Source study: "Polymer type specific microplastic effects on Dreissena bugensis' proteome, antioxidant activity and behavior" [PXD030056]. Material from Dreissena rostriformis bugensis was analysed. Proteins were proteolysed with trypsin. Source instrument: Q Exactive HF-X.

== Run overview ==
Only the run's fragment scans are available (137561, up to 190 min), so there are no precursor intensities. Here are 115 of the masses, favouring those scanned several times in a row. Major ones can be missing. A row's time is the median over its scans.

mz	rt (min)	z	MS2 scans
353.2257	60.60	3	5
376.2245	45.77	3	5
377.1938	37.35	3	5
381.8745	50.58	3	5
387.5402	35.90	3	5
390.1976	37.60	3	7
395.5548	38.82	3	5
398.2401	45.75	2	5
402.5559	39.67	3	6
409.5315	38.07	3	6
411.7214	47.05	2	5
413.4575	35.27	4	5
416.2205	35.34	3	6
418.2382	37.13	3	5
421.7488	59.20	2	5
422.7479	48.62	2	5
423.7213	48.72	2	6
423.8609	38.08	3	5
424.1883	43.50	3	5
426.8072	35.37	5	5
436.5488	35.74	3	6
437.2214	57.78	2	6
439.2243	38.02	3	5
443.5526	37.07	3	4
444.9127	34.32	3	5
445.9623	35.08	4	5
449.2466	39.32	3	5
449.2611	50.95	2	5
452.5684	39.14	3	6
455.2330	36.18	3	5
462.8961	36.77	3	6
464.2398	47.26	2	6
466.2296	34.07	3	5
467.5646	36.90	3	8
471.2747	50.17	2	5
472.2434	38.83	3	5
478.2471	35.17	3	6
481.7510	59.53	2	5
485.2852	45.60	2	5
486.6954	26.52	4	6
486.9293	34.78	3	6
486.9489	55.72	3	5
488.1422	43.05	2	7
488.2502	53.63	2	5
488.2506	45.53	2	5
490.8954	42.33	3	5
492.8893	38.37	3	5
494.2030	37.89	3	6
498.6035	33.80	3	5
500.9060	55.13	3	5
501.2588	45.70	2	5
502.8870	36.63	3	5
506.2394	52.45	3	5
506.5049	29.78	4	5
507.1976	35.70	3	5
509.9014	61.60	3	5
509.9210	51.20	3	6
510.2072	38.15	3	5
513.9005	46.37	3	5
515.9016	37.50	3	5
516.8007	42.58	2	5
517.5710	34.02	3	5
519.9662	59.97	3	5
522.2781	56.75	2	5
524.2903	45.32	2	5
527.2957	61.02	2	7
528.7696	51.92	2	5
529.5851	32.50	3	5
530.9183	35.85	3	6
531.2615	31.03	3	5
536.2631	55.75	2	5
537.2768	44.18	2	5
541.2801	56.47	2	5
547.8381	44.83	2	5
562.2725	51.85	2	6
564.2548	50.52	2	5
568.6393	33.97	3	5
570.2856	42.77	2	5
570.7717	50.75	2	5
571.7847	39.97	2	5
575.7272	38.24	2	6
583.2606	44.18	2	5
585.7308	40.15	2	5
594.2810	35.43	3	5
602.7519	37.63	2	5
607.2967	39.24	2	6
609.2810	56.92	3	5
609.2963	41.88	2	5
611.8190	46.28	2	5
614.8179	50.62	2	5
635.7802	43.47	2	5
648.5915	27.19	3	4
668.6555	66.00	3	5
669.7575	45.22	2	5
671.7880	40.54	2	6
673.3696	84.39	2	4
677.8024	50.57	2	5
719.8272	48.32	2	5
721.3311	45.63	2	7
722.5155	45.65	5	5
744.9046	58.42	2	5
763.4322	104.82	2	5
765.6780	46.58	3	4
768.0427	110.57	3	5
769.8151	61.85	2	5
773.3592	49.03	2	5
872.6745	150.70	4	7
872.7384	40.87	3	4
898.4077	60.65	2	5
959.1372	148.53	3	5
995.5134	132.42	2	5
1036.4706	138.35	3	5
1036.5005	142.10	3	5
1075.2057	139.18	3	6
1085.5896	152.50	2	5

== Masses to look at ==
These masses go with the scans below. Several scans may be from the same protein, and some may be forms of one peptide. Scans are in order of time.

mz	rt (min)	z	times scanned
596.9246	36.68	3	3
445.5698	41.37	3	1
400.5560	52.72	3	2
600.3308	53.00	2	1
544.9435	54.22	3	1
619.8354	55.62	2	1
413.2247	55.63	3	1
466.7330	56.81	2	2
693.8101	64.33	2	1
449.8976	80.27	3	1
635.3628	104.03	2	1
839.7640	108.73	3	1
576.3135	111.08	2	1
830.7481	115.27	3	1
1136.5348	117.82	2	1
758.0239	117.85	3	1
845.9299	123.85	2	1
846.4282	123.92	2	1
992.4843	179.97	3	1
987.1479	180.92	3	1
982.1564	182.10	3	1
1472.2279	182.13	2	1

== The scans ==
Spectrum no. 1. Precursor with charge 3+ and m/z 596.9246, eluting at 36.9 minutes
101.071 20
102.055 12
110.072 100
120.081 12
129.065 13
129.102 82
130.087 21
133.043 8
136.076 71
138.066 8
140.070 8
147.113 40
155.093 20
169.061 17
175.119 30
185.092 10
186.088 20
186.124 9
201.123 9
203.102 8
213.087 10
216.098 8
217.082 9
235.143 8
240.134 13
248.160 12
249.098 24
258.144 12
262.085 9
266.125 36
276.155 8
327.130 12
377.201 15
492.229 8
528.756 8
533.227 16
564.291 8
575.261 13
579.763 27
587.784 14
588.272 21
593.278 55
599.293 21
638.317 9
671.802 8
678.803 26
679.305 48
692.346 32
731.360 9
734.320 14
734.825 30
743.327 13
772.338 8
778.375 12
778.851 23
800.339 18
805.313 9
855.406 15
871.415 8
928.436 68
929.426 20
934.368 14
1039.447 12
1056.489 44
Peak annotations: -
Likeliest peptide: no reliable match

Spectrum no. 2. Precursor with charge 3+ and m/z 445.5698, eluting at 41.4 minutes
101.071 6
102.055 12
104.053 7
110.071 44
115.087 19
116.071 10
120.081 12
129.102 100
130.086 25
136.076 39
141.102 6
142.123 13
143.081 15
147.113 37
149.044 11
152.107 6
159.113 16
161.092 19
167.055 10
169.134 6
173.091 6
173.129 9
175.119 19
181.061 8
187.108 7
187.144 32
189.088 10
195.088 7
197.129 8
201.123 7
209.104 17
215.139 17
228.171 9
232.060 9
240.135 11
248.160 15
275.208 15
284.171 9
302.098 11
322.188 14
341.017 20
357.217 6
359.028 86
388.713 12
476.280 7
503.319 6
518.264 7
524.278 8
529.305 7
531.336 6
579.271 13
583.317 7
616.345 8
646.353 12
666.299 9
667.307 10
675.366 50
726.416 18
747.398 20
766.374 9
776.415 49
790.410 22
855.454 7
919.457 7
Peak annotations:
- 147.113: y(1)+ +K
- 675.366: y(6)+
- 776.415: y(7)+ +T
- 388.713: y(7)++
- 187.108: b(2)+ +VS
- 129.102: y(1)-H2O+
- 130.086: y(1)-NH3+
- 173.091: y(3)-H2O++
- 159.113: a(2)+
- 101.071: imm Q
- 102.055: imm E
- 104.053: imm M
Likeliest peptide: VSQMITQALESK
How sure: 75%
Lower-ranked matches: another sequence or form 25%
Source protein: J domain-containing protein (DPMN_109295, A0A9D4KAA9, Dreissena polymorpha), if the peptide is right

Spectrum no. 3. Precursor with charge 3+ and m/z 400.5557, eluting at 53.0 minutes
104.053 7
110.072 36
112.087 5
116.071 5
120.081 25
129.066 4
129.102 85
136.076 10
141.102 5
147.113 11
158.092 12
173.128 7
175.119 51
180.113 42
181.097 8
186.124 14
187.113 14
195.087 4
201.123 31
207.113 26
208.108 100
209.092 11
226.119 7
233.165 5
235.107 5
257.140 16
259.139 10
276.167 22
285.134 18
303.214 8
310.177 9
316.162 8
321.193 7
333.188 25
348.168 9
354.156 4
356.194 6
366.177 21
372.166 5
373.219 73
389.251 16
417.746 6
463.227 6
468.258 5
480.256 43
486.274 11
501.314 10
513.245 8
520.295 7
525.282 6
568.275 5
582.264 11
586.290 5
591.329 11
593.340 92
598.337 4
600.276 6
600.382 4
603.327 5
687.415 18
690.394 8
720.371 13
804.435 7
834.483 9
Peak annotations:
- 175.119: y(1)+ +R
- 276.167: y(2)+ +T
- 373.219: y(3)+ +P
- 187.113: y(3)++
- 501.314: y(4)+ +K
- 600.382: y(5)+ +V
- 687.415: y(6)+ +S
- 834.483: y(7)+ +F
- 417.746: y(7)++
- 486.274: y(8)++ +H
- 366.177: b(3)+ +DLH
- 513.245: b(4)+ +F
- 600.276: b(5)+ +S
- 158.092: y(1)-NH3+
- 259.139: y(2)-NH3+
- 356.194: y(3)-NH3+
- 348.168: b(3)-H2O+
- 582.264: b(5)-H2O+
- 201.123: a(2)+
- 354.156: int. HFS-H2O
- 372.166: int. HFS
- 110.072: imm H
- 112.087: imm R-NH3
- 120.081: imm F
Likeliest peptide: DLHFSVKPTR
How sure: 99%
Source protein: Ribosome maturation protein SBDS (DPMN_012932, A0A9D4N7Y9, Dreissena polymorpha)

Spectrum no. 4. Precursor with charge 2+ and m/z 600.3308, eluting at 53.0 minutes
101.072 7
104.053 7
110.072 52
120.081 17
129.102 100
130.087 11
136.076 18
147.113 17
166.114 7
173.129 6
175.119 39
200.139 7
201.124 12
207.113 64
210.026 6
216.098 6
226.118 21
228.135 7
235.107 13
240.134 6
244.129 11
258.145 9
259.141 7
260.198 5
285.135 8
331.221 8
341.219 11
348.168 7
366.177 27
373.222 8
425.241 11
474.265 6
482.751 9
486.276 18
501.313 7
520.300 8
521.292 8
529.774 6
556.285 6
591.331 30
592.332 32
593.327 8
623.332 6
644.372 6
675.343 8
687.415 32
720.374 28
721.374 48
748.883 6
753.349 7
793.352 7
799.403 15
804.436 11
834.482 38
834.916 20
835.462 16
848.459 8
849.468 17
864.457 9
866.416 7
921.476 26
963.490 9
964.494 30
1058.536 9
The same neutral mass as scan 3, at another charge and at about the same time. Shared peaks include scan 3's b(3)+, y(1)+, y(3)+, y(4)+, y(6)+, y(7)+ and y(8)++.
Peak annotations:
- 175.119: y(1)+ +R
- 373.222: y(3)+ +PT
- 501.313: y(4)+ +K
- 687.415: y(6)+ +SV
- 834.482: y(7)+ +F
- 486.276: y(8)++ +H
- 366.177: b(3)+ +DLH
- 259.141: y(2)-NH3+
- 348.168: b(3)-H2O+
- 201.124: a(2)+
- 591.331: prec-H2O++
- 110.072: imm H
- 120.081: imm F
Likeliest peptide: DLHFSVKPTR
How sure: 99%
Source protein: Ribosome maturation protein SBDS (DPMN_012932, A0A9D4N7Y9, Dreissena polymorpha)

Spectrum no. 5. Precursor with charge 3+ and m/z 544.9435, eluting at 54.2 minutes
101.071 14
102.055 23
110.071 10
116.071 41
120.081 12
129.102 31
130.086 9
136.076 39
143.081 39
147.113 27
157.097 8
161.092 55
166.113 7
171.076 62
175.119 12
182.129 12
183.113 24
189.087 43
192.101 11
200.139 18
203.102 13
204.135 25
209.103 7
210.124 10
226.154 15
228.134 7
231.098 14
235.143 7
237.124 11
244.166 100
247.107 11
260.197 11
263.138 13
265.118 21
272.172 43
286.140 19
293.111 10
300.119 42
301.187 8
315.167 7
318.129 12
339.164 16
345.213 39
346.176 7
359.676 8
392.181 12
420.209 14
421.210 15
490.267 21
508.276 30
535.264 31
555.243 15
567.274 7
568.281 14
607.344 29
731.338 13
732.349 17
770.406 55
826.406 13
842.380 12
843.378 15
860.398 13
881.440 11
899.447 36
Peak annotations:
- 175.119: y(1)+ +R
- 166.113: y(2)++ +R
- 359.676: y(5)++ +EEE
- 102.055: imm E
Likeliest peptide: IRDLVAMDEEERR isolated at M+1
How sure: 25%
Lower-ranked matches: TKTNPKTSPEQSGEK isolated at M+1 5%; another sequence or form 70%
The evidence is split between these peptides.
Source protein: J domain-containing protein (DPMN_109295, A0A9D4KAA9, Dreissena polymorpha), if the peptide is right

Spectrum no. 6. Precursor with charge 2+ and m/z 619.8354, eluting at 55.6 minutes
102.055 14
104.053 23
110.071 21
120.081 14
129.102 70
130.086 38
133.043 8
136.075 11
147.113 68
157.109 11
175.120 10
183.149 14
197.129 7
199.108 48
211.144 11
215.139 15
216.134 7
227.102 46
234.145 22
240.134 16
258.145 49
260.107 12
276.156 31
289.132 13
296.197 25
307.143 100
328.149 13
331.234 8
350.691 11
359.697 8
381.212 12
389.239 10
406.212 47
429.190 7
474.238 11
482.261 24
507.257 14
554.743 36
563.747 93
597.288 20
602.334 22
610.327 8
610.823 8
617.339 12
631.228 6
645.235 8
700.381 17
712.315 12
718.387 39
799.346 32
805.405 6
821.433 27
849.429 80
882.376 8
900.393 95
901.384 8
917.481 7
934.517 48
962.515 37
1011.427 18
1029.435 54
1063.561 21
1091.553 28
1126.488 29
Peak annotations:
- 147.113: y(1)+ +K
- 276.156: y(2)+ +E
- 389.239: y(3)+ +I
- 617.339: b(5)+
- 718.387: b(6)+ +T
- 359.697: b(6)++
- 849.429: b(7)+ +M
- 962.515: b(8)+ +I
- 1091.553: b(9)+ +E
- 129.102: y(1)-H2O+
- 130.086: y(1)-NH3+
- 258.145: y(2)-H2O+
- 700.381: b(6)-H2O+
- 350.691: b(6)-H2O++
- 821.433: a(7)+
- 934.517: a(8)+
- 1063.561: a(9)+
- 610.327: prec-H2O++
- 610.823: prec-NH3++
- 102.055: imm E
- 104.053: imm M
- 136.075: imm Y
Likeliest peptide: RPYTVTMIEK isolated at M+1
How sure: 99%
Source protein: Ribosome maturation protein SBDS (DPMN_012932, A0A9D4N7Y9, Dreissena polymorpha)

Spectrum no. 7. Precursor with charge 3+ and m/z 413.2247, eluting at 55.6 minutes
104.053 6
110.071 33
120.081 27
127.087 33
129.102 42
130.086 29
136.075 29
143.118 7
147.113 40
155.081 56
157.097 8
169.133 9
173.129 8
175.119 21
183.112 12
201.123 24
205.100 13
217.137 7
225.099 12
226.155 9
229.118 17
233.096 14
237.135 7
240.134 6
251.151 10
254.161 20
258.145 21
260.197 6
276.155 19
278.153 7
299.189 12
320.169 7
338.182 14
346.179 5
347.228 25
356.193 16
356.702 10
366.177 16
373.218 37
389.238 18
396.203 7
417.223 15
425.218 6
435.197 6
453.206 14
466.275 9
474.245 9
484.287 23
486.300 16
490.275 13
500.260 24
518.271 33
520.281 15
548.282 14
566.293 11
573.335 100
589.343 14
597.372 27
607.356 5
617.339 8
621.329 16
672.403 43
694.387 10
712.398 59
Peak annotations:
- 147.113: y(1)+ +K
- 276.155: y(2)+ +E
- 389.238: y(3)+ +I
- 520.281: y(4)+ +M
- 621.329: y(5)+ +T
- 254.161: b(2)+ +RP
- 417.223: b(3)+ +Y
- 518.271: b(4)+ +T
- 617.339: b(5)+ +V
- 425.218: b(7)++ +TM
- 129.102: y(1)-H2O+
- 130.086: y(1)-NH3+
- 258.145: y(2)-H2O+
- 237.135: b(2)-NH3+
- 500.260: b(4)-H2O+
- 490.275: a(4)+
- 589.343: a(5)+
- 346.179: int. TMI
- 104.053: imm M
- 136.075: imm Y
Likeliest peptide: RPYTVTMIEK
How sure: 99%
Source protein: Ribosome maturation protein SBDS (DPMN_012932, A0A9D4N7Y9, Dreissena polymorpha)

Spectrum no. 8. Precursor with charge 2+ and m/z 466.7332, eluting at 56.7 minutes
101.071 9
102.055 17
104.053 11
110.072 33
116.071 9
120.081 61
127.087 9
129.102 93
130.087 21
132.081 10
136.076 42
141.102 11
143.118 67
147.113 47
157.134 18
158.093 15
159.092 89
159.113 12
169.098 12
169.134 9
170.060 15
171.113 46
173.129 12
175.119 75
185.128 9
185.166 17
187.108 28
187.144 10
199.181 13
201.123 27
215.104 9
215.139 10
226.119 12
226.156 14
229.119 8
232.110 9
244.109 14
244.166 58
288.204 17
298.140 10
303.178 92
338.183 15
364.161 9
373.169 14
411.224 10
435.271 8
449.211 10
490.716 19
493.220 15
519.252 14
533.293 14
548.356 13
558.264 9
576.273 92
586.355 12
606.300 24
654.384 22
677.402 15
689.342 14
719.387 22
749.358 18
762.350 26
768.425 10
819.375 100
Peak annotations:
- 175.119: y(1)+ +R
- 303.178: y(2)+ +Q
- 519.252: y(4)+ +TD
- 576.273: y(5)+ +G
- 762.350: y(6)+ +W
- 819.375: y(7)+ +G
- 171.113: b(2)+ +IG
- 158.093: y(1)-NH3+
- 558.264: y(5)-H2O+
- 373.169: y(6)-NH3++
- 143.118: a(2)+
- 101.071: imm Q
- 159.092: imm W
Likeliest peptide: IGWGTDQR
How sure: 99%
Source protein: Immediate early response 3-interacting protein 1 (DPMN_110658, A0A9D4KD84, Dreissena polymorpha)

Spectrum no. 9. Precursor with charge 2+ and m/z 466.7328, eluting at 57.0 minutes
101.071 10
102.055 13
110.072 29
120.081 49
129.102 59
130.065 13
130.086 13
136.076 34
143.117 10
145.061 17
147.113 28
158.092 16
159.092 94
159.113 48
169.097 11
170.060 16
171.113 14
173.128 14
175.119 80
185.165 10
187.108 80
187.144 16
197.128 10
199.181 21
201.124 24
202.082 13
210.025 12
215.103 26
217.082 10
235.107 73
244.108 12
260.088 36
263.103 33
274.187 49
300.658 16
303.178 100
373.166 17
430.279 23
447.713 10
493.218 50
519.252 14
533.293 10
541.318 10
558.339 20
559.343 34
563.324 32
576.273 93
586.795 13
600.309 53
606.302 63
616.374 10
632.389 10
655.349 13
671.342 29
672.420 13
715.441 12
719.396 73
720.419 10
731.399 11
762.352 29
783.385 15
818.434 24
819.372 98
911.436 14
The same precursor as scan 8 and at about the same time. The peaks in common include scan 8's b(2)+, y(1)+, y(2)+, y(4)+, y(5)+, y(6)+ and y(7)+.
Peak annotations:
- 175.119: y(1)+ +R
- 303.178: y(2)+ +Q
- 519.252: y(4)+ +TD
- 576.273: y(5)+ +G
- 762.352: y(6)+ +W
- 819.372: y(7)+ +G
- 171.113: b(2)+ +IG
- 158.092: y(1)-NH3+
- 373.166: y(6)-NH3++
- 143.117: a(2)+
- 101.071: imm Q
- 159.092: imm W
Likeliest peptide: IGWGTDQR
How sure: 99%
Source protein: Immediate early response 3-interacting protein 1 (DPMN_110658, A0A9D4KD84, Dreissena polymorpha)

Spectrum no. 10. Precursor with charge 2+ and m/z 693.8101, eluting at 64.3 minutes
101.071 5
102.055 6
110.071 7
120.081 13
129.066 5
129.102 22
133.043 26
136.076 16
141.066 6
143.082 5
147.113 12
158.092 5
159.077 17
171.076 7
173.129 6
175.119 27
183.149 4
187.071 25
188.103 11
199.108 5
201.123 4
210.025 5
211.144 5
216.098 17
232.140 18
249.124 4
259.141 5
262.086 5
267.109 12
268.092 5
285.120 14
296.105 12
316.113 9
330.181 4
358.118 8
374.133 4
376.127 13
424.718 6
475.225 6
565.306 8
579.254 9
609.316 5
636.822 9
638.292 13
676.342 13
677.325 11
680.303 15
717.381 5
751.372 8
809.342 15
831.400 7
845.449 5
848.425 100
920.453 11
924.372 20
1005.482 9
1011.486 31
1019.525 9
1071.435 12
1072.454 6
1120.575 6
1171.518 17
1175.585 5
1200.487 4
Peak annotations:
- 175.119: y(1)+ +R
- 475.225: y(4)+ +NGE
- 638.292: y(5)+ +Y
- 751.372: y(6)+ +L
- 848.425: y(7)+ +P
- 424.718: y(7)++
- 1011.486: y(8)+ +Y
- 1171.518: y(9)+ +C(cam)
- 216.098: b(2)+ +NT
- 376.127: b(3)+ +C(cam)
- 158.092: y(1)-NH3+
- 831.400: y(7)-NH3+
- 358.118: b(3)-H2O+
- 188.103: a(2)+
- 102.055: imm E
- 133.043: imm C(cam)
- 136.076: imm Y
Likeliest peptide: NTC(cam)YPLYNGER
How sure: 99%
Source protein: Sulfatase N-terminal domain-containing protein (DPMN_099972, A0A9D4LFW4, Dreissena polymorpha)

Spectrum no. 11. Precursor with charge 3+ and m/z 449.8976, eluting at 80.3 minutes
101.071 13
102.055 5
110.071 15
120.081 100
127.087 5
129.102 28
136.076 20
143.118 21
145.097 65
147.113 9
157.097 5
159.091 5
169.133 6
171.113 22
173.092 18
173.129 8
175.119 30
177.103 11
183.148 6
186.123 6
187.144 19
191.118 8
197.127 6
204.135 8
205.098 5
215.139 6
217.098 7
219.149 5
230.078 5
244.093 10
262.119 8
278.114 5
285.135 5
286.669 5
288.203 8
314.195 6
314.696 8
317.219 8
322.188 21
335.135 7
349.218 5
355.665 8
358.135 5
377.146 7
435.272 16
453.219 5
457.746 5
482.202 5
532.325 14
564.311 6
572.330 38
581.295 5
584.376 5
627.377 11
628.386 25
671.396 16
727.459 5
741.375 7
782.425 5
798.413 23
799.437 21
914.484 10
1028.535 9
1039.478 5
Peak annotations:
- 175.119: y(1)+ +R
- 322.188: y(2)+ +F
- 435.272: y(3)+ +L
- 572.330: y(4)+ +H
- 286.669: y(4)++
- 671.396: y(5)+ +V
- 914.484: y(7)+ +DQ
- 457.746: y(7)++
- 1028.535: y(8)+ +N
- 173.092: b(2)+ +TA
- 782.425: y(6)-NH3+
- 145.097: a(2)+
- 230.078: int. ND
- 244.093: int. DQ
- 262.119: int. FN
- 358.135: int. NDQ
- 377.146: int. FND
- 101.071: imm Q
- 110.071: imm H
- 120.081: imm F
Likeliest peptide: TAFNDQVHLFR
How sure: 99%
Source protein: Uncharacterized protein (DPMN_034395, A0A9D4RJQ4, Dreissena polymorpha)

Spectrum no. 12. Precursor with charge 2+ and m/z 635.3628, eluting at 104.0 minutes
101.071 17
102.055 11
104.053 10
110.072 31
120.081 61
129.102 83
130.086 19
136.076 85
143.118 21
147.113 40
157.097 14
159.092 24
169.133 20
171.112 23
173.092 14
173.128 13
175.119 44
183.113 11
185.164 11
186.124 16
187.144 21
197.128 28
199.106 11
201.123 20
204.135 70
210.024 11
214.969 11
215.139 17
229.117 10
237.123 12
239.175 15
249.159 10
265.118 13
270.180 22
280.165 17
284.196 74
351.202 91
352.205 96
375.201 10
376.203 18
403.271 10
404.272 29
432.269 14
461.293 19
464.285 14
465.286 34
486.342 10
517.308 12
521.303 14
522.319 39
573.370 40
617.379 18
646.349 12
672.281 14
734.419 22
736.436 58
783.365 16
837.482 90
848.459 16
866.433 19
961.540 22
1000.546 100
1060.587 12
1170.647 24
Peak annotations:
- 175.119: y(1)+ +R
- 486.342: y(4)+ +VVL
- 573.370: y(5)+ +S
- 736.436: y(6)+ +Y
- 837.482: y(7)+ +T
- 1000.546: y(8)+ +Y
- 1170.647: y(10)+ +GI
- 157.097: b(2)+ +VG
- 270.180: b(3)+ +I
- 129.102: a(2)+
- 136.076: imm Y
Likeliest peptide: VGIYTYSVVLR
How sure: 99%
Source protein: J domain-containing protein (DPMN_109295, A0A9D4KAA9, Dreissena polymorpha)

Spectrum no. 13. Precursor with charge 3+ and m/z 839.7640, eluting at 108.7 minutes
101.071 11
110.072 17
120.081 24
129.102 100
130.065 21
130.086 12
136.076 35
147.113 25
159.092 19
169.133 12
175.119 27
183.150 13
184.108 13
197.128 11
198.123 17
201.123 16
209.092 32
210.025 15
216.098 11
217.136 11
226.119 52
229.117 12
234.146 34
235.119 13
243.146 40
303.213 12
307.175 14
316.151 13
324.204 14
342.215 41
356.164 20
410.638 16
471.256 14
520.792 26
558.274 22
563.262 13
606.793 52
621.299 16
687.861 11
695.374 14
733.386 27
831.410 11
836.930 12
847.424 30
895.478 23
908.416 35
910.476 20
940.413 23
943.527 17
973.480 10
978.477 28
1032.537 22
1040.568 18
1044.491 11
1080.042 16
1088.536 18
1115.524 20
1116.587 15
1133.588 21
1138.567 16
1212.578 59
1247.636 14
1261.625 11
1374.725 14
Peak annotations:
- 147.113: y(1)+ +K
- 234.146: y(2)+ +S
- 695.374: y(6)+
- 895.478: y(8)+ +TV
- 1032.537: y(9)+ +H
- 1133.588: y(10)+ +T
- 1374.725: y(12)+ +LQ
- 687.861: y(12)++
- 973.480: y(17)++
- 1088.536: y(19)++ +ET
- 243.146: b(2)+ +NK
- 342.215: b(3)+ +V
- 471.256: b(4)+ +E
- 1044.491: b(9)+
- 129.102: y(1)-H2O+
- 130.086: y(1)-NH3+
- 1116.587: y(10)-NH3+
- 1080.042: y(19)-NH3++
- 226.119: b(2)-NH3+
- 324.204: b(3)-H2O+
- 101.071: imm Q
- 110.072: imm H
- 120.081: imm F
Likeliest peptide: NKVETDIDEVLQTHTVFTNVSK
How sure: 99%
Source protein: Ribosome maturation protein SBDS (DPMN_012932, A0A9D4N7Y9, Dreissena polymorpha)

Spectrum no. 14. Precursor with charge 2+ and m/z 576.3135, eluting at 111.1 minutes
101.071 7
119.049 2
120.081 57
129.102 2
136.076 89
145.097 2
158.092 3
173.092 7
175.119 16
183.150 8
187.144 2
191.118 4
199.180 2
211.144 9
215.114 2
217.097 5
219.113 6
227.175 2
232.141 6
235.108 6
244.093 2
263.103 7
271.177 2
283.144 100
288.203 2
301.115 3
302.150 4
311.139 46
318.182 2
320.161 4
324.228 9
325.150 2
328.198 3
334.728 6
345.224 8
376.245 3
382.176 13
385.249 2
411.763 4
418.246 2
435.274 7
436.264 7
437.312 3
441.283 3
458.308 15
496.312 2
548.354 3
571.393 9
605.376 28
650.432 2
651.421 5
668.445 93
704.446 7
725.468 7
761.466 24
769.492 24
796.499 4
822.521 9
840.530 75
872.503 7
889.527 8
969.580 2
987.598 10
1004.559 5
Peak annotations:
- 175.119: y(1)+ +R
- 288.203: y(2)+ +L
- 435.274: y(3)+ +F
- 548.354: y(4)+ +L
- 605.376: y(5)+ +G
- 704.446: y(6)+ +V
- 761.466: y(7)+ +G
- 889.527: y(8)+ +Q
- 1004.559: y(9)+ +D
- 263.103: b(2)+ +FD
- 158.092: y(1)-NH3+
- 271.177: y(2)-NH3+
- 418.246: y(3)-NH3+
- 872.503: y(8)-NH3+
- 235.108: a(2)+
- 301.115: int. DQG
- 318.182: int. GLF
- 101.071: imm Q
- 120.081: imm F
Likeliest peptide: FDQGVGLFLR
How sure: 99%
Source protein: Sulfatase N-terminal domain-containing protein (DPMN_099972, A0A9D4LFW4, Dreissena polymorpha)
Probably co-isolated: YFATPILLGR [z=2] - y(2)+ 232.141, b(2)+ 311.139, y(3)+ 345.224, b(3)+ 382.176, y(4)+ 458.308, y(5)+ 571.393, y(6)+ 668.445, y(7)+ 769.492, y(8)+ 840.530, y(9)+ 987.598

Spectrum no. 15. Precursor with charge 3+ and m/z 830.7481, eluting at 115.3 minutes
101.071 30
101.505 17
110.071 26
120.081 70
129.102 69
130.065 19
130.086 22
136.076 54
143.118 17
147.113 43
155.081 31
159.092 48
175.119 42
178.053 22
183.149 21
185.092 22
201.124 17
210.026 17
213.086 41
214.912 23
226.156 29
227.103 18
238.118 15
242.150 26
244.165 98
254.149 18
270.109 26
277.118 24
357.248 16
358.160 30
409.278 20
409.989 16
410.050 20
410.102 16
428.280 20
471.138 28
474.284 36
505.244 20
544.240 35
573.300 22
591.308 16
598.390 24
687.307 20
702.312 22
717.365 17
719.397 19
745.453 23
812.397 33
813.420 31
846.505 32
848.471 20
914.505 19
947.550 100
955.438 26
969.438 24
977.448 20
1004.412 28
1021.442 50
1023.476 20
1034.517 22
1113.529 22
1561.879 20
Peak annotations:
- 147.113: y(1)+ +K
- 244.165: y(2)+ +P
- 357.248: y(3)+ +L
- 428.280: y(4)+ +A
- 598.390: y(6)+ +GI
- 745.453: y(7)+ +F
- 846.505: y(8)+ +T
- 947.550: y(9)+ +T
- 474.284: y(9)++
- 687.307: b(5)+
- 1021.442: b(8)+ +YGN
- 129.102: y(1)-H2O+
- 130.086: y(1)-NH3+
- 226.156: y(2)-H2O+
- 1004.412: b(8)-NH3+
- 1023.476: b(19)-NH3++
- 242.150: int. GIA
- 254.149: int. PGV
- 270.109: int. PDG
- 120.081: imm F
- 136.076: imm Y
- 159.092: imm W
Likeliest peptide: KNWEEYGNPDGPGVTTFGIALPK
How sure: 90%
Source protein: J domain-containing protein (DPMN_109295, A0A9D4KAA9, Dreissena polymorpha)

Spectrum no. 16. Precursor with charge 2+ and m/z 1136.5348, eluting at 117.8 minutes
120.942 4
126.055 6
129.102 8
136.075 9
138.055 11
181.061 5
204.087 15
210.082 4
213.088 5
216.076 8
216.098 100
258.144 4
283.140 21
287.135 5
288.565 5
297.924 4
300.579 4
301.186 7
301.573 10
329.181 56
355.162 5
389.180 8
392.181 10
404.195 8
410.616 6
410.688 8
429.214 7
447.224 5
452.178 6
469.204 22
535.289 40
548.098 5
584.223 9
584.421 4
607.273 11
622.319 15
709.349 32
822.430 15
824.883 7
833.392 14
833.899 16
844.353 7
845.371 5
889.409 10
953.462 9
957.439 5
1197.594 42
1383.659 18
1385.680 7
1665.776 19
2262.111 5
Peak annotations:
- 535.289: y(4)+
- 622.319: y(5)+ +S
- 709.349: y(6)+ +S
- 822.430: y(7)+ +I
- 953.462: y(8)+ +M
- 1197.594: y(10)+ +PF
- 1383.659: y(12)+ +GE
- 1665.776: y(15)+ +PGQ
- 833.392: y(15)++
- 216.098: b(2)+ +TN
- 329.181: b(3)+ +L
- 607.273: b(5)+ +YD
- 889.409: b(8)+ +PGQ
- 129.102: y(1)-H2O+
- 258.144: y(2)-NH3+
- 824.883: y(15)-NH3++
- 301.186: a(3)+
- 213.088: int. DP
- 283.140: int. PGQ
- 389.180: int. PYQ
- 392.181: int. LYD
- 469.204: int. PGQGE
- 136.075: imm Y
- 833.899: y(15)++ M+1
Likeliest peptide: TNLYDPGQGEPFMISSPYQK
How sure: 99%
Source protein: Sulfatase N-terminal domain-containing protein (DPMN_099972, A0A9D4LFW4, Dreissena polymorpha)

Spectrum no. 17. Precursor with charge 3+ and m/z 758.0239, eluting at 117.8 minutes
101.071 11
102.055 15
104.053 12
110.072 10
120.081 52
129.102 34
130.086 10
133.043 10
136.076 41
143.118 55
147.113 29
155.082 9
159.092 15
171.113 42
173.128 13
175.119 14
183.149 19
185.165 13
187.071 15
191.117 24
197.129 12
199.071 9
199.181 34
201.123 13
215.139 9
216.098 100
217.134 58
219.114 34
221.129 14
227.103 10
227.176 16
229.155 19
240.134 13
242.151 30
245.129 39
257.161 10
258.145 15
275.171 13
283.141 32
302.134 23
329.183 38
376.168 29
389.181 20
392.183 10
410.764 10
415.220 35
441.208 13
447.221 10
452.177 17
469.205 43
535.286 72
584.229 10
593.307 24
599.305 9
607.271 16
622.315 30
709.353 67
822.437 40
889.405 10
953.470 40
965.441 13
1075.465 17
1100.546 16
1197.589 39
The same neutral mass as scan 16, at another charge and at about the same time. The peaks in common include scan 16's b(5)+, b(8)+, y(4)+, y(5)+, y(6)+, y(7)+, y(8)+ and y(10)+.
Peak annotations:
- 147.113: y(1)+ +K
- 275.171: y(2)+ +Q
- 535.286: y(4)+ +PY
- 622.315: y(5)+ +S
- 709.353: y(6)+ +S
- 822.437: y(7)+ +I
- 953.470: y(8)+ +M
- 1100.546: y(9)+ +F
- 1197.589: y(10)+ +P
- 599.305: y(10)++
- 216.098: b(2)+ +TN
- 329.183: b(3)+ +L
- 607.271: b(5)+ +YD
- 889.405: b(8)+ +PGQ
- 1075.465: b(10)+ +GE
- 129.102: y(1)-H2O+
- 130.086: y(1)-NH3+
- 257.161: y(2)-H2O+
- 258.145: y(2)-NH3+
- 199.071: b(2)-NH3+
- 155.082: int. PG
- 173.128: int. IS-CO
- 187.071: int. GE
- 201.123: int. IS
- 217.134: int. PF-CO
- 227.103: int. EP
- 245.129: int. PF
- 283.141: int. PGQ
- 376.168: int. PFM
- 389.181: int. PYQ
- 392.183: int. LYD
- 469.205: int. PGQGE
- 101.071: imm Q
- 102.055: imm E
- 104.053: imm M
- 120.081: imm F
- 136.076: imm Y
Likeliest peptide: TNLYDPGQGEPFMISSPYQK
How sure: 99%
Source protein: Sulfatase N-terminal domain-containing protein (DPMN_099972, A0A9D4LFW4, Dreissena polymorpha)

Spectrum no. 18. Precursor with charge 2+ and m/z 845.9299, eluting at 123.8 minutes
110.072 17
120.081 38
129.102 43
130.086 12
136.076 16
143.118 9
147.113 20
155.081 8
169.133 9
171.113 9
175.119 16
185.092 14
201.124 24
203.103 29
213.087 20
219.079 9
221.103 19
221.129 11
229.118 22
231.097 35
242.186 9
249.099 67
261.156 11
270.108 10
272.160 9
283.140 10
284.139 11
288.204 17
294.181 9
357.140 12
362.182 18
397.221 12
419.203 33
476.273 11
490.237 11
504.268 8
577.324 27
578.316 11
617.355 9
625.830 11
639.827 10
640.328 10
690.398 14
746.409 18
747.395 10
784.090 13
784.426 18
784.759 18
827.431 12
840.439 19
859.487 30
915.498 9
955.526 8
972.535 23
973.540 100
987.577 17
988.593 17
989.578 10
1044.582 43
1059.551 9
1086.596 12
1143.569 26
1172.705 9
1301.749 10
Peak annotations:
- 147.113: y(1)+ +K
- 476.273: y(4)+ +TLD
- 577.324: y(5)+ +T
- 690.398: y(6)+ +I
- 973.540: y(8)+ +PW
- 231.097: b(2)+ +TE
- 129.102: y(1)-H2O+
- 130.086: y(1)-NH3+
- 955.526: y(8)-H2O+
- 213.087: b(2)-H2O+
- 357.140: b(4)-H2O+
- 203.103: a(2)+
- 397.221: int. LPW
Likeliest peptide: TESGETLPWITTLDK
How sure: 90%
Source protein: Sulfatase N-terminal domain-containing protein (DPMN_099972, A0A9D4LFW4, Dreissena polymorpha)

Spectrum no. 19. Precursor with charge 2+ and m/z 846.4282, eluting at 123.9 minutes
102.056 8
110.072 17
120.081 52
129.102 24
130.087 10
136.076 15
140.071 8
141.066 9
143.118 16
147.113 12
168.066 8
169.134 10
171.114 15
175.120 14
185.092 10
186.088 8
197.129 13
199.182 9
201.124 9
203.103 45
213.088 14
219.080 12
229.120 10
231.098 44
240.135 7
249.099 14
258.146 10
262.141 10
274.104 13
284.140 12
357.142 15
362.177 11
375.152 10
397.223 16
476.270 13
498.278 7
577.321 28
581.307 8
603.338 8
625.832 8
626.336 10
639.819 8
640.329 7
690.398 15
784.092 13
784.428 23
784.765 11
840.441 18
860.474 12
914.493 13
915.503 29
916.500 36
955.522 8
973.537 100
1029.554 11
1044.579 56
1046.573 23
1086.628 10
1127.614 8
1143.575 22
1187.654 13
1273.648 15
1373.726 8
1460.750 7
Peak annotations:
- 147.113: y(1)+ +K
- 262.141: y(2)+ +D
- 476.270: y(4)+ +TL
- 577.321: y(5)+ +T
- 690.398: y(6)+ +I
- 973.537: y(8)+ +PW
- 1086.628: y(9)+ +L
- 1187.654: y(10)+ +T
- 1373.726: y(12)+ +GE
- 1460.750: y(13)+ +S
- 231.098: b(2)+ +TE
- 375.152: b(4)+ +SG
- 129.102: y(1)-H2O+
- 130.087: y(1)-NH3+
- 955.522: y(8)-H2O+
- 213.088: b(2)-H2O+
- 357.142: b(4)-H2O+
- 203.103: a(2)+
- 274.104: int. ESG
- 397.223: int. LPW
- 102.056: imm E
Likeliest peptide: TESGETLPWITTLDK isolated at M+1
How sure: 99%
Source protein: Sulfatase N-terminal domain-containing protein (DPMN_099972, A0A9D4LFW4, Dreissena polymorpha)

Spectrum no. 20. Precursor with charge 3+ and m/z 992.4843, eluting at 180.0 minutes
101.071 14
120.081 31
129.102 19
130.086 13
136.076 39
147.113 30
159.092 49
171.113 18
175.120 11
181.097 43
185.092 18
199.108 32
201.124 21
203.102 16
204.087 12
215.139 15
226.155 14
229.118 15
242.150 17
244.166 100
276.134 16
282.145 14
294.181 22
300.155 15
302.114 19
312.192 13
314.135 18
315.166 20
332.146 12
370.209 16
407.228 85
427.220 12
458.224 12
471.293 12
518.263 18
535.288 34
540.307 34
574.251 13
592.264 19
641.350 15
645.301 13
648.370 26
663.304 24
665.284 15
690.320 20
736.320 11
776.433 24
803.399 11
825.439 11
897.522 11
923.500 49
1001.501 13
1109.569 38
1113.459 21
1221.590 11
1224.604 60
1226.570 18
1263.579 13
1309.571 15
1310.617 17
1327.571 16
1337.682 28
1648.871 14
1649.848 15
Peak annotations:
- 147.113: y(1)+ +K
- 244.166: y(2)+ +P
- 407.228: y(3)+ +Y
- 535.288: y(4)+ +Q
- 648.370: y(5)+ +I
- 776.433: y(6)+ +Q
- 923.500: y(7)+ +F
- 1109.569: y(8)+ +W
- 1224.604: y(9)+ +D
- 1337.682: y(10)+ +L
- 1648.871: y(13)+ +PTI
- 203.102: b(2)+ +TT
- 332.146: b(3)+ +E
- 592.264: b(5)+ +LM(ox)
- 663.304: b(6)+ +A
- 1327.571: b(12)+
- 129.102: y(1)-H2O+
- 130.086: y(1)-NH3+
- 226.155: y(2)-H2O+
- 518.263: y(4)-NH3+
- 185.092: b(2)-H2O+
- 314.135: b(3)-H2O+
- 427.220: b(4)-H2O+
- 574.251: b(5)-H2O+
- 1263.579: b(12)-CH4SO+
- 1309.571: b(12)-H2O+
- 171.113: int. TP-CO
- 181.097: int. TP-H2O
- 199.108: int. TP
- 201.124: int. DI-CO
- 215.139: int. IT
- 229.118: int. DI
- 242.150: int. QI
- 276.134: int. FQ
- 282.145: int. TPT-H2O
- 294.181: int. ITP-H2O
- 300.155: int. TPT
- 302.114: int. DW
- 312.192: int. ITP
- 370.209: int. QIQ
- 101.071: imm Q
- 120.081: imm F
- 136.076: imm Y
- 159.092: imm W
Likeliest peptide: TTELM(ox)ASTM(ox)DITPTILDWFQIQYPK
How sure: 99%
Source protein: Sulfatase N-terminal domain-containing protein (DPMN_099972, A0A9D4LFW4, Dreissena polymorpha)

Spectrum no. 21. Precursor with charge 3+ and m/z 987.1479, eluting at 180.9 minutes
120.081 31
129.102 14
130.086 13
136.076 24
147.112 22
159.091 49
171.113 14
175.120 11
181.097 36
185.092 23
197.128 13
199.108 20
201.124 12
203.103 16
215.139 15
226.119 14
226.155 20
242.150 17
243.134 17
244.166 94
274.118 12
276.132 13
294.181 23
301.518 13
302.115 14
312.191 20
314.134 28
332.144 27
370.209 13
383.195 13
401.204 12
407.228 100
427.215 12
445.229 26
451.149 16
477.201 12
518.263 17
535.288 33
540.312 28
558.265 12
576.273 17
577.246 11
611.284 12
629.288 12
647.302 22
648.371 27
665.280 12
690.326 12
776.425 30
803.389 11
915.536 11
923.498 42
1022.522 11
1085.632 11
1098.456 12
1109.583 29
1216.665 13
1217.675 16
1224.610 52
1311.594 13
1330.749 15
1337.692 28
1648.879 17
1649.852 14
Relative to scan 20, the neutral mass is about 16.01 Da lighter. The peaks in common include scan 20's y(4)+, y(5)+, y(6)+, y(7)+, y(8)+, y(9)+, y(10)+ and y(13)+. Shifted by that mass: scan 20's b(6)+ to 647.302.
Peak annotations:
- 147.112: y(1)+ +K
- 244.166: y(2)+ +P
- 407.228: y(3)+ +Y
- 535.288: y(4)+ +Q
- 648.371: y(5)+ +I
- 776.425: y(6)+ +Q
- 923.498: y(7)+ +F
- 1109.583: y(8)+ +W
- 1224.610: y(9)+ +D
- 1337.692: y(10)+ +L
- 1648.879: y(13)+ +PTI
- 203.103: b(2)+ +TT
- 332.144: b(3)+ +E
- 445.229: b(4)+ +L
- 576.273: b(5)+ +M
- 647.302: b(6)+ +A
- 1311.594: b(12)+
- 129.102: y(1)-H2O+
- 130.086: y(1)-NH3+
- 226.155: y(2)-H2O+
- 518.263: y(4)-NH3+
- 185.092: b(2)-H2O+
- 314.134: b(3)-H2O+
- 427.215: b(4)-H2O+
- 558.265: b(5)-H2O+
- 629.288: b(6)-H2O+
- 171.113: int. TP-CO
- 181.097: int. TP-H2O
- 197.128: int. IT-H2O
- 199.108: int. TP
- 215.139: int. IT
- 242.150: int. QI
- 243.134: int. EL
- 274.118: int. DW-CO
- 276.132: int. FQ
- 294.181: int. ITP-H2O
- 302.115: int. DW
- 312.191: int. ITP
- 370.209: int. QIQ
- 451.149: int. STM(ox)D
- 477.201: int. TM(ox)DI
- 120.081: imm F
- 136.076: imm Y
- 159.091: imm W
Likeliest peptide: TTELMASTM(ox)DITPTILDWFQIQYPK
How sure: 99%
Source protein: Sulfatase N-terminal domain-containing protein (DPMN_099972, A0A9D4LFW4, Dreissena polymorpha)

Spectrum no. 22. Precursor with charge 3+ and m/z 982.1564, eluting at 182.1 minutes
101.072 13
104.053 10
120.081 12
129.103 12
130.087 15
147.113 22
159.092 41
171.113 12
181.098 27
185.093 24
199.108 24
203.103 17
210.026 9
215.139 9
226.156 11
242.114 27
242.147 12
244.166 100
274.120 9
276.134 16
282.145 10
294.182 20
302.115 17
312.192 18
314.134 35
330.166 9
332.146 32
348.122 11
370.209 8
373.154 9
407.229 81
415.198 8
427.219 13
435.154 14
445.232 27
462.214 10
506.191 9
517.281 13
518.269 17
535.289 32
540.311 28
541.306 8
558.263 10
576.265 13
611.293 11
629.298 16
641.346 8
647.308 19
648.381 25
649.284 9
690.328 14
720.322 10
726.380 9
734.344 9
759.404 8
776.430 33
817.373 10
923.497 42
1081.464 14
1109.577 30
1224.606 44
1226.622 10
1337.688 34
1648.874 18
Peak annotations:
- 147.113: y(1)+ +K
- 244.166: y(2)+ +P
- 407.229: y(3)+ +Y
- 535.289: y(4)+ +Q
- 776.430: y(6)+ +QI
- 923.497: y(7)+ +F
- 1109.577: y(8)+ +W
- 1224.606: y(9)+ +D
- 1337.688: y(10)+ +L
- 1648.874: y(13)+ +PTI
- 203.103: b(2)+ +TT
- 332.146: b(3)+ +E
- 445.232: b(4)+ +L
- 576.265: b(5)+ +M
- 647.308: b(6)+ +A
- 734.344: b(7)+ +S
- 1081.464: b(10)+ +TMD
- 129.103: y(1)-H2O+
- 130.087: y(1)-NH3+
- 226.156: y(2)-H2O+
- 517.281: y(4)-H2O+
- 759.404: y(6)-NH3+
- 185.093: b(2)-H2O+
- 314.134: b(3)-H2O+
- 427.219: b(4)-H2O+
- 558.263: b(5)-H2O+
- 629.298: b(6)-H2O+
- 817.373: b(8)-H2O+
- 171.113: int. TP-CO
- 181.098: int. TP-H2O
- 199.108: int. TP
- 215.139: int. IT
- 274.120: int. DW-CO
- 276.134: int. FQ
- 294.182: int. ITP-H2O
- 302.115: int. DW
- 312.192: int. ITP
- 330.166: int. DIT
- 348.122: int. TMD
- 370.209: int. QIQ
- 415.198: int. LDW
- 435.154: int. STMD
- 462.214: int. WFQ
- 726.380: int. PTILDW
- 101.072: imm Q
- 104.053: imm M
- 120.081: imm F
- 159.092: imm W
Likeliest peptide: TTELMASTMDITPTILDWFQIQYPK isolated at M+1
How sure: 99%
Source protein: Sulfatase N-terminal domain-containing protein (DPMN_099972, A0A9D4LFW4, Dreissena polymorpha)

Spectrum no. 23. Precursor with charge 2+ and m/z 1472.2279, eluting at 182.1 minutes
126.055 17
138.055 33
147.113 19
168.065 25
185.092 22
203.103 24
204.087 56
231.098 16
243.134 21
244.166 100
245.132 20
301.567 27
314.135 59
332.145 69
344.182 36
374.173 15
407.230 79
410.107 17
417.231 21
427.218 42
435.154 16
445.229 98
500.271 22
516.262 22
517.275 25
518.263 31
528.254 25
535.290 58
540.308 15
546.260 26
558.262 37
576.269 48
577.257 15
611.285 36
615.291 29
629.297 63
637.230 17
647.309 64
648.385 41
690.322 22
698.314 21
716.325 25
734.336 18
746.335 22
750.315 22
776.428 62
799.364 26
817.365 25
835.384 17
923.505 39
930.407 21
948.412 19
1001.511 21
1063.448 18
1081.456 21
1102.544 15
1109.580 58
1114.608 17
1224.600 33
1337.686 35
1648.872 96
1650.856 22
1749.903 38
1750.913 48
Compared with scan 21, this peptide measures about 15.98 Da lighter. Recurring here: that scan's y(3)+, y(4)+, y(6)+, y(7)+, y(8)+, y(9)+, y(10)+ and y(13)+.
Peak annotations:
- 147.113: y(1)+ +K
- 244.166: y(2)+ +P
- 407.230: y(3)+ +Y
- 535.290: y(4)+ +Q
- 776.428: y(6)+ +QI
- 923.505: y(7)+ +F
- 1109.580: y(8)+ +W
- 1224.600: y(9)+ +D
- 1337.686: y(10)+ +L
- 1648.872: y(13)+ +PTI
- 1749.903: y(14)+ +T
- 203.103: b(2)+ +TT
- 332.145: b(3)+ +E
- 445.229: b(4)+ +L
- 576.269: b(5)+ +M
- 647.309: b(6)+ +A
- 734.336: b(7)+ +S
- 835.384: b(8)+ +T
- 1081.456: b(10)+ +MD
- 517.275: y(4)-H2O+
- 518.263: y(4)-NH3+
- 185.092: b(2)-H2O+
- 314.135: b(3)-H2O+
- 427.218: b(4)-H2O+
- 558.262: b(5)-H2O+
- 629.297: b(6)-H2O+
- 716.325: b(7)-H2O+
- 817.365: b(8)-H2O+
- 948.412: b(9)-H2O+
- 1063.448: b(10)-H2O+
- 417.231: a(4)+
- 231.098: int. TE
- 243.134: int. EL
- 245.132: int. LM
- 344.182: int. TEL
- 374.173: int. ELM
- 435.154: int. STMD
- 1750.913: y(14)+ M+1
Likeliest peptide: TTELMASTMDITPTILDWFQIQYPK
How sure: 99%
Source protein: Sulfatase N-terminal domain-containing protein (DPMN_099972, A0A9D4LFW4, Dreissena polymorpha)

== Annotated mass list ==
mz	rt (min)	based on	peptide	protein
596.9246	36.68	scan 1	unlabelled	-
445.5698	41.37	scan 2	VSQMITQALESK (uncertain)	J domain-containing protein (A0A9D4KAA9), if the peptide is right
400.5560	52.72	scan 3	DLHFSVKPTR	Ribosome maturation protein SBDS (A0A9D4N7Y9)
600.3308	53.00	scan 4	DLHFSVKPTR	Ribosome maturation protein SBDS (A0A9D4N7Y9)
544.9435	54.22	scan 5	IRDLVAMDEEERR isolated at M+1 (only a guess)	J domain-containing protein (A0A9D4KAA9), if the peptide is right
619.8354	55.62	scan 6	RPYTVTMIEK isolated at M+1	Ribosome maturation protein SBDS (A0A9D4N7Y9)
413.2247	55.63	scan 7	RPYTVTMIEK	Ribosome maturation protein SBDS (A0A9D4N7Y9)
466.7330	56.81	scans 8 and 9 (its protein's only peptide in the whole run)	IGWGTDQR	Immediate early response 3-interacting protein 1 (A0A9D4KD84) (rests on one peptide)
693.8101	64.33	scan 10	NTC(cam)YPLYNGER	Sulfatase N-terminal domain-containing protein (A0A9D4LFW4)
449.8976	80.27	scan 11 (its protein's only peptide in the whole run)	TAFNDQVHLFR	Uncharacterized protein (A0A9D4RJQ4) (rests on one peptide)
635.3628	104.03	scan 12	VGIYTYSVVLR	J domain-containing protein (A0A9D4KAA9)
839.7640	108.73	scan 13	NKVETDIDEVLQTHTVFTNVSK	Ribosome maturation protein SBDS (A0A9D4N7Y9)
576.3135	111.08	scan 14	FDQGVGLFLR	Sulfatase N-terminal domain-containing protein (A0A9D4LFW4)
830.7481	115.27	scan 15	KNWEEYGNPDGPGVTTFGIALPK	J domain-containing protein (A0A9D4KAA9)
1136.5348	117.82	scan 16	TNLYDPGQGEPFMISSPYQK	Sulfatase N-terminal domain-containing protein (A0A9D4LFW4)
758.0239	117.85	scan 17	TNLYDPGQGEPFMISSPYQK	Sulfatase N-terminal domain-containing protein (A0A9D4LFW4)
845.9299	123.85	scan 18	TESGETLPWITTLDK	Sulfatase N-terminal domain-containing protein (A0A9D4LFW4)
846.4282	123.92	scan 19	TESGETLPWITTLDK isolated at M+1	Sulfatase N-terminal domain-containing protein (A0A9D4LFW4)
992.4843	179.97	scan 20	TTELM(ox)ASTM(ox)DITPTILDWFQIQYPK	Sulfatase N-terminal domain-containing protein (A0A9D4LFW4)
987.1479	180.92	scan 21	TTELMASTM(ox)DITPTILDWFQIQYPK	Sulfatase N-terminal domain-containing protein (A0A9D4LFW4)
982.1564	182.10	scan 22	TTELMASTMDITPTILDWFQIQYPK isolated at M+1	Sulfatase N-terminal domain-containing protein (A0A9D4LFW4)
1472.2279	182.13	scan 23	TTELMASTMDITPTILDWFQIQYPK	Sulfatase N-terminal domain-containing protein (A0A9D4LFW4)

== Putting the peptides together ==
- Scans 3, 4, 6, 7 and 13: 3 peptides of Ribosome maturation protein SBDS (DPMN_012932, A0A9D4N7Y9, Dreissena polymorpha). These scans cover residues 43-64, 128-137 and 141-150 of its 256 residues.
- Scans 10, 14, 16, 17, 18, 19, 20, 21, 22 and 23: 5 peptides of Sulfatase N-terminal domain-containing protein (DPMN_099972, A0A9D4LFW4, Dreissena polymorpha). These scans cover residues 248-257, 285-304, 310-334, 418-432 and 493-503 of its 509 residues.
- Scans 12 and 15: 2 peptides of J domain-containing protein (DPMN_109295, A0A9D4KAA9, Dreissena polymorpha). These scans cover residues 162-184 and 700-710 of its 776 residues. Scans 2 and 5 may belong here too.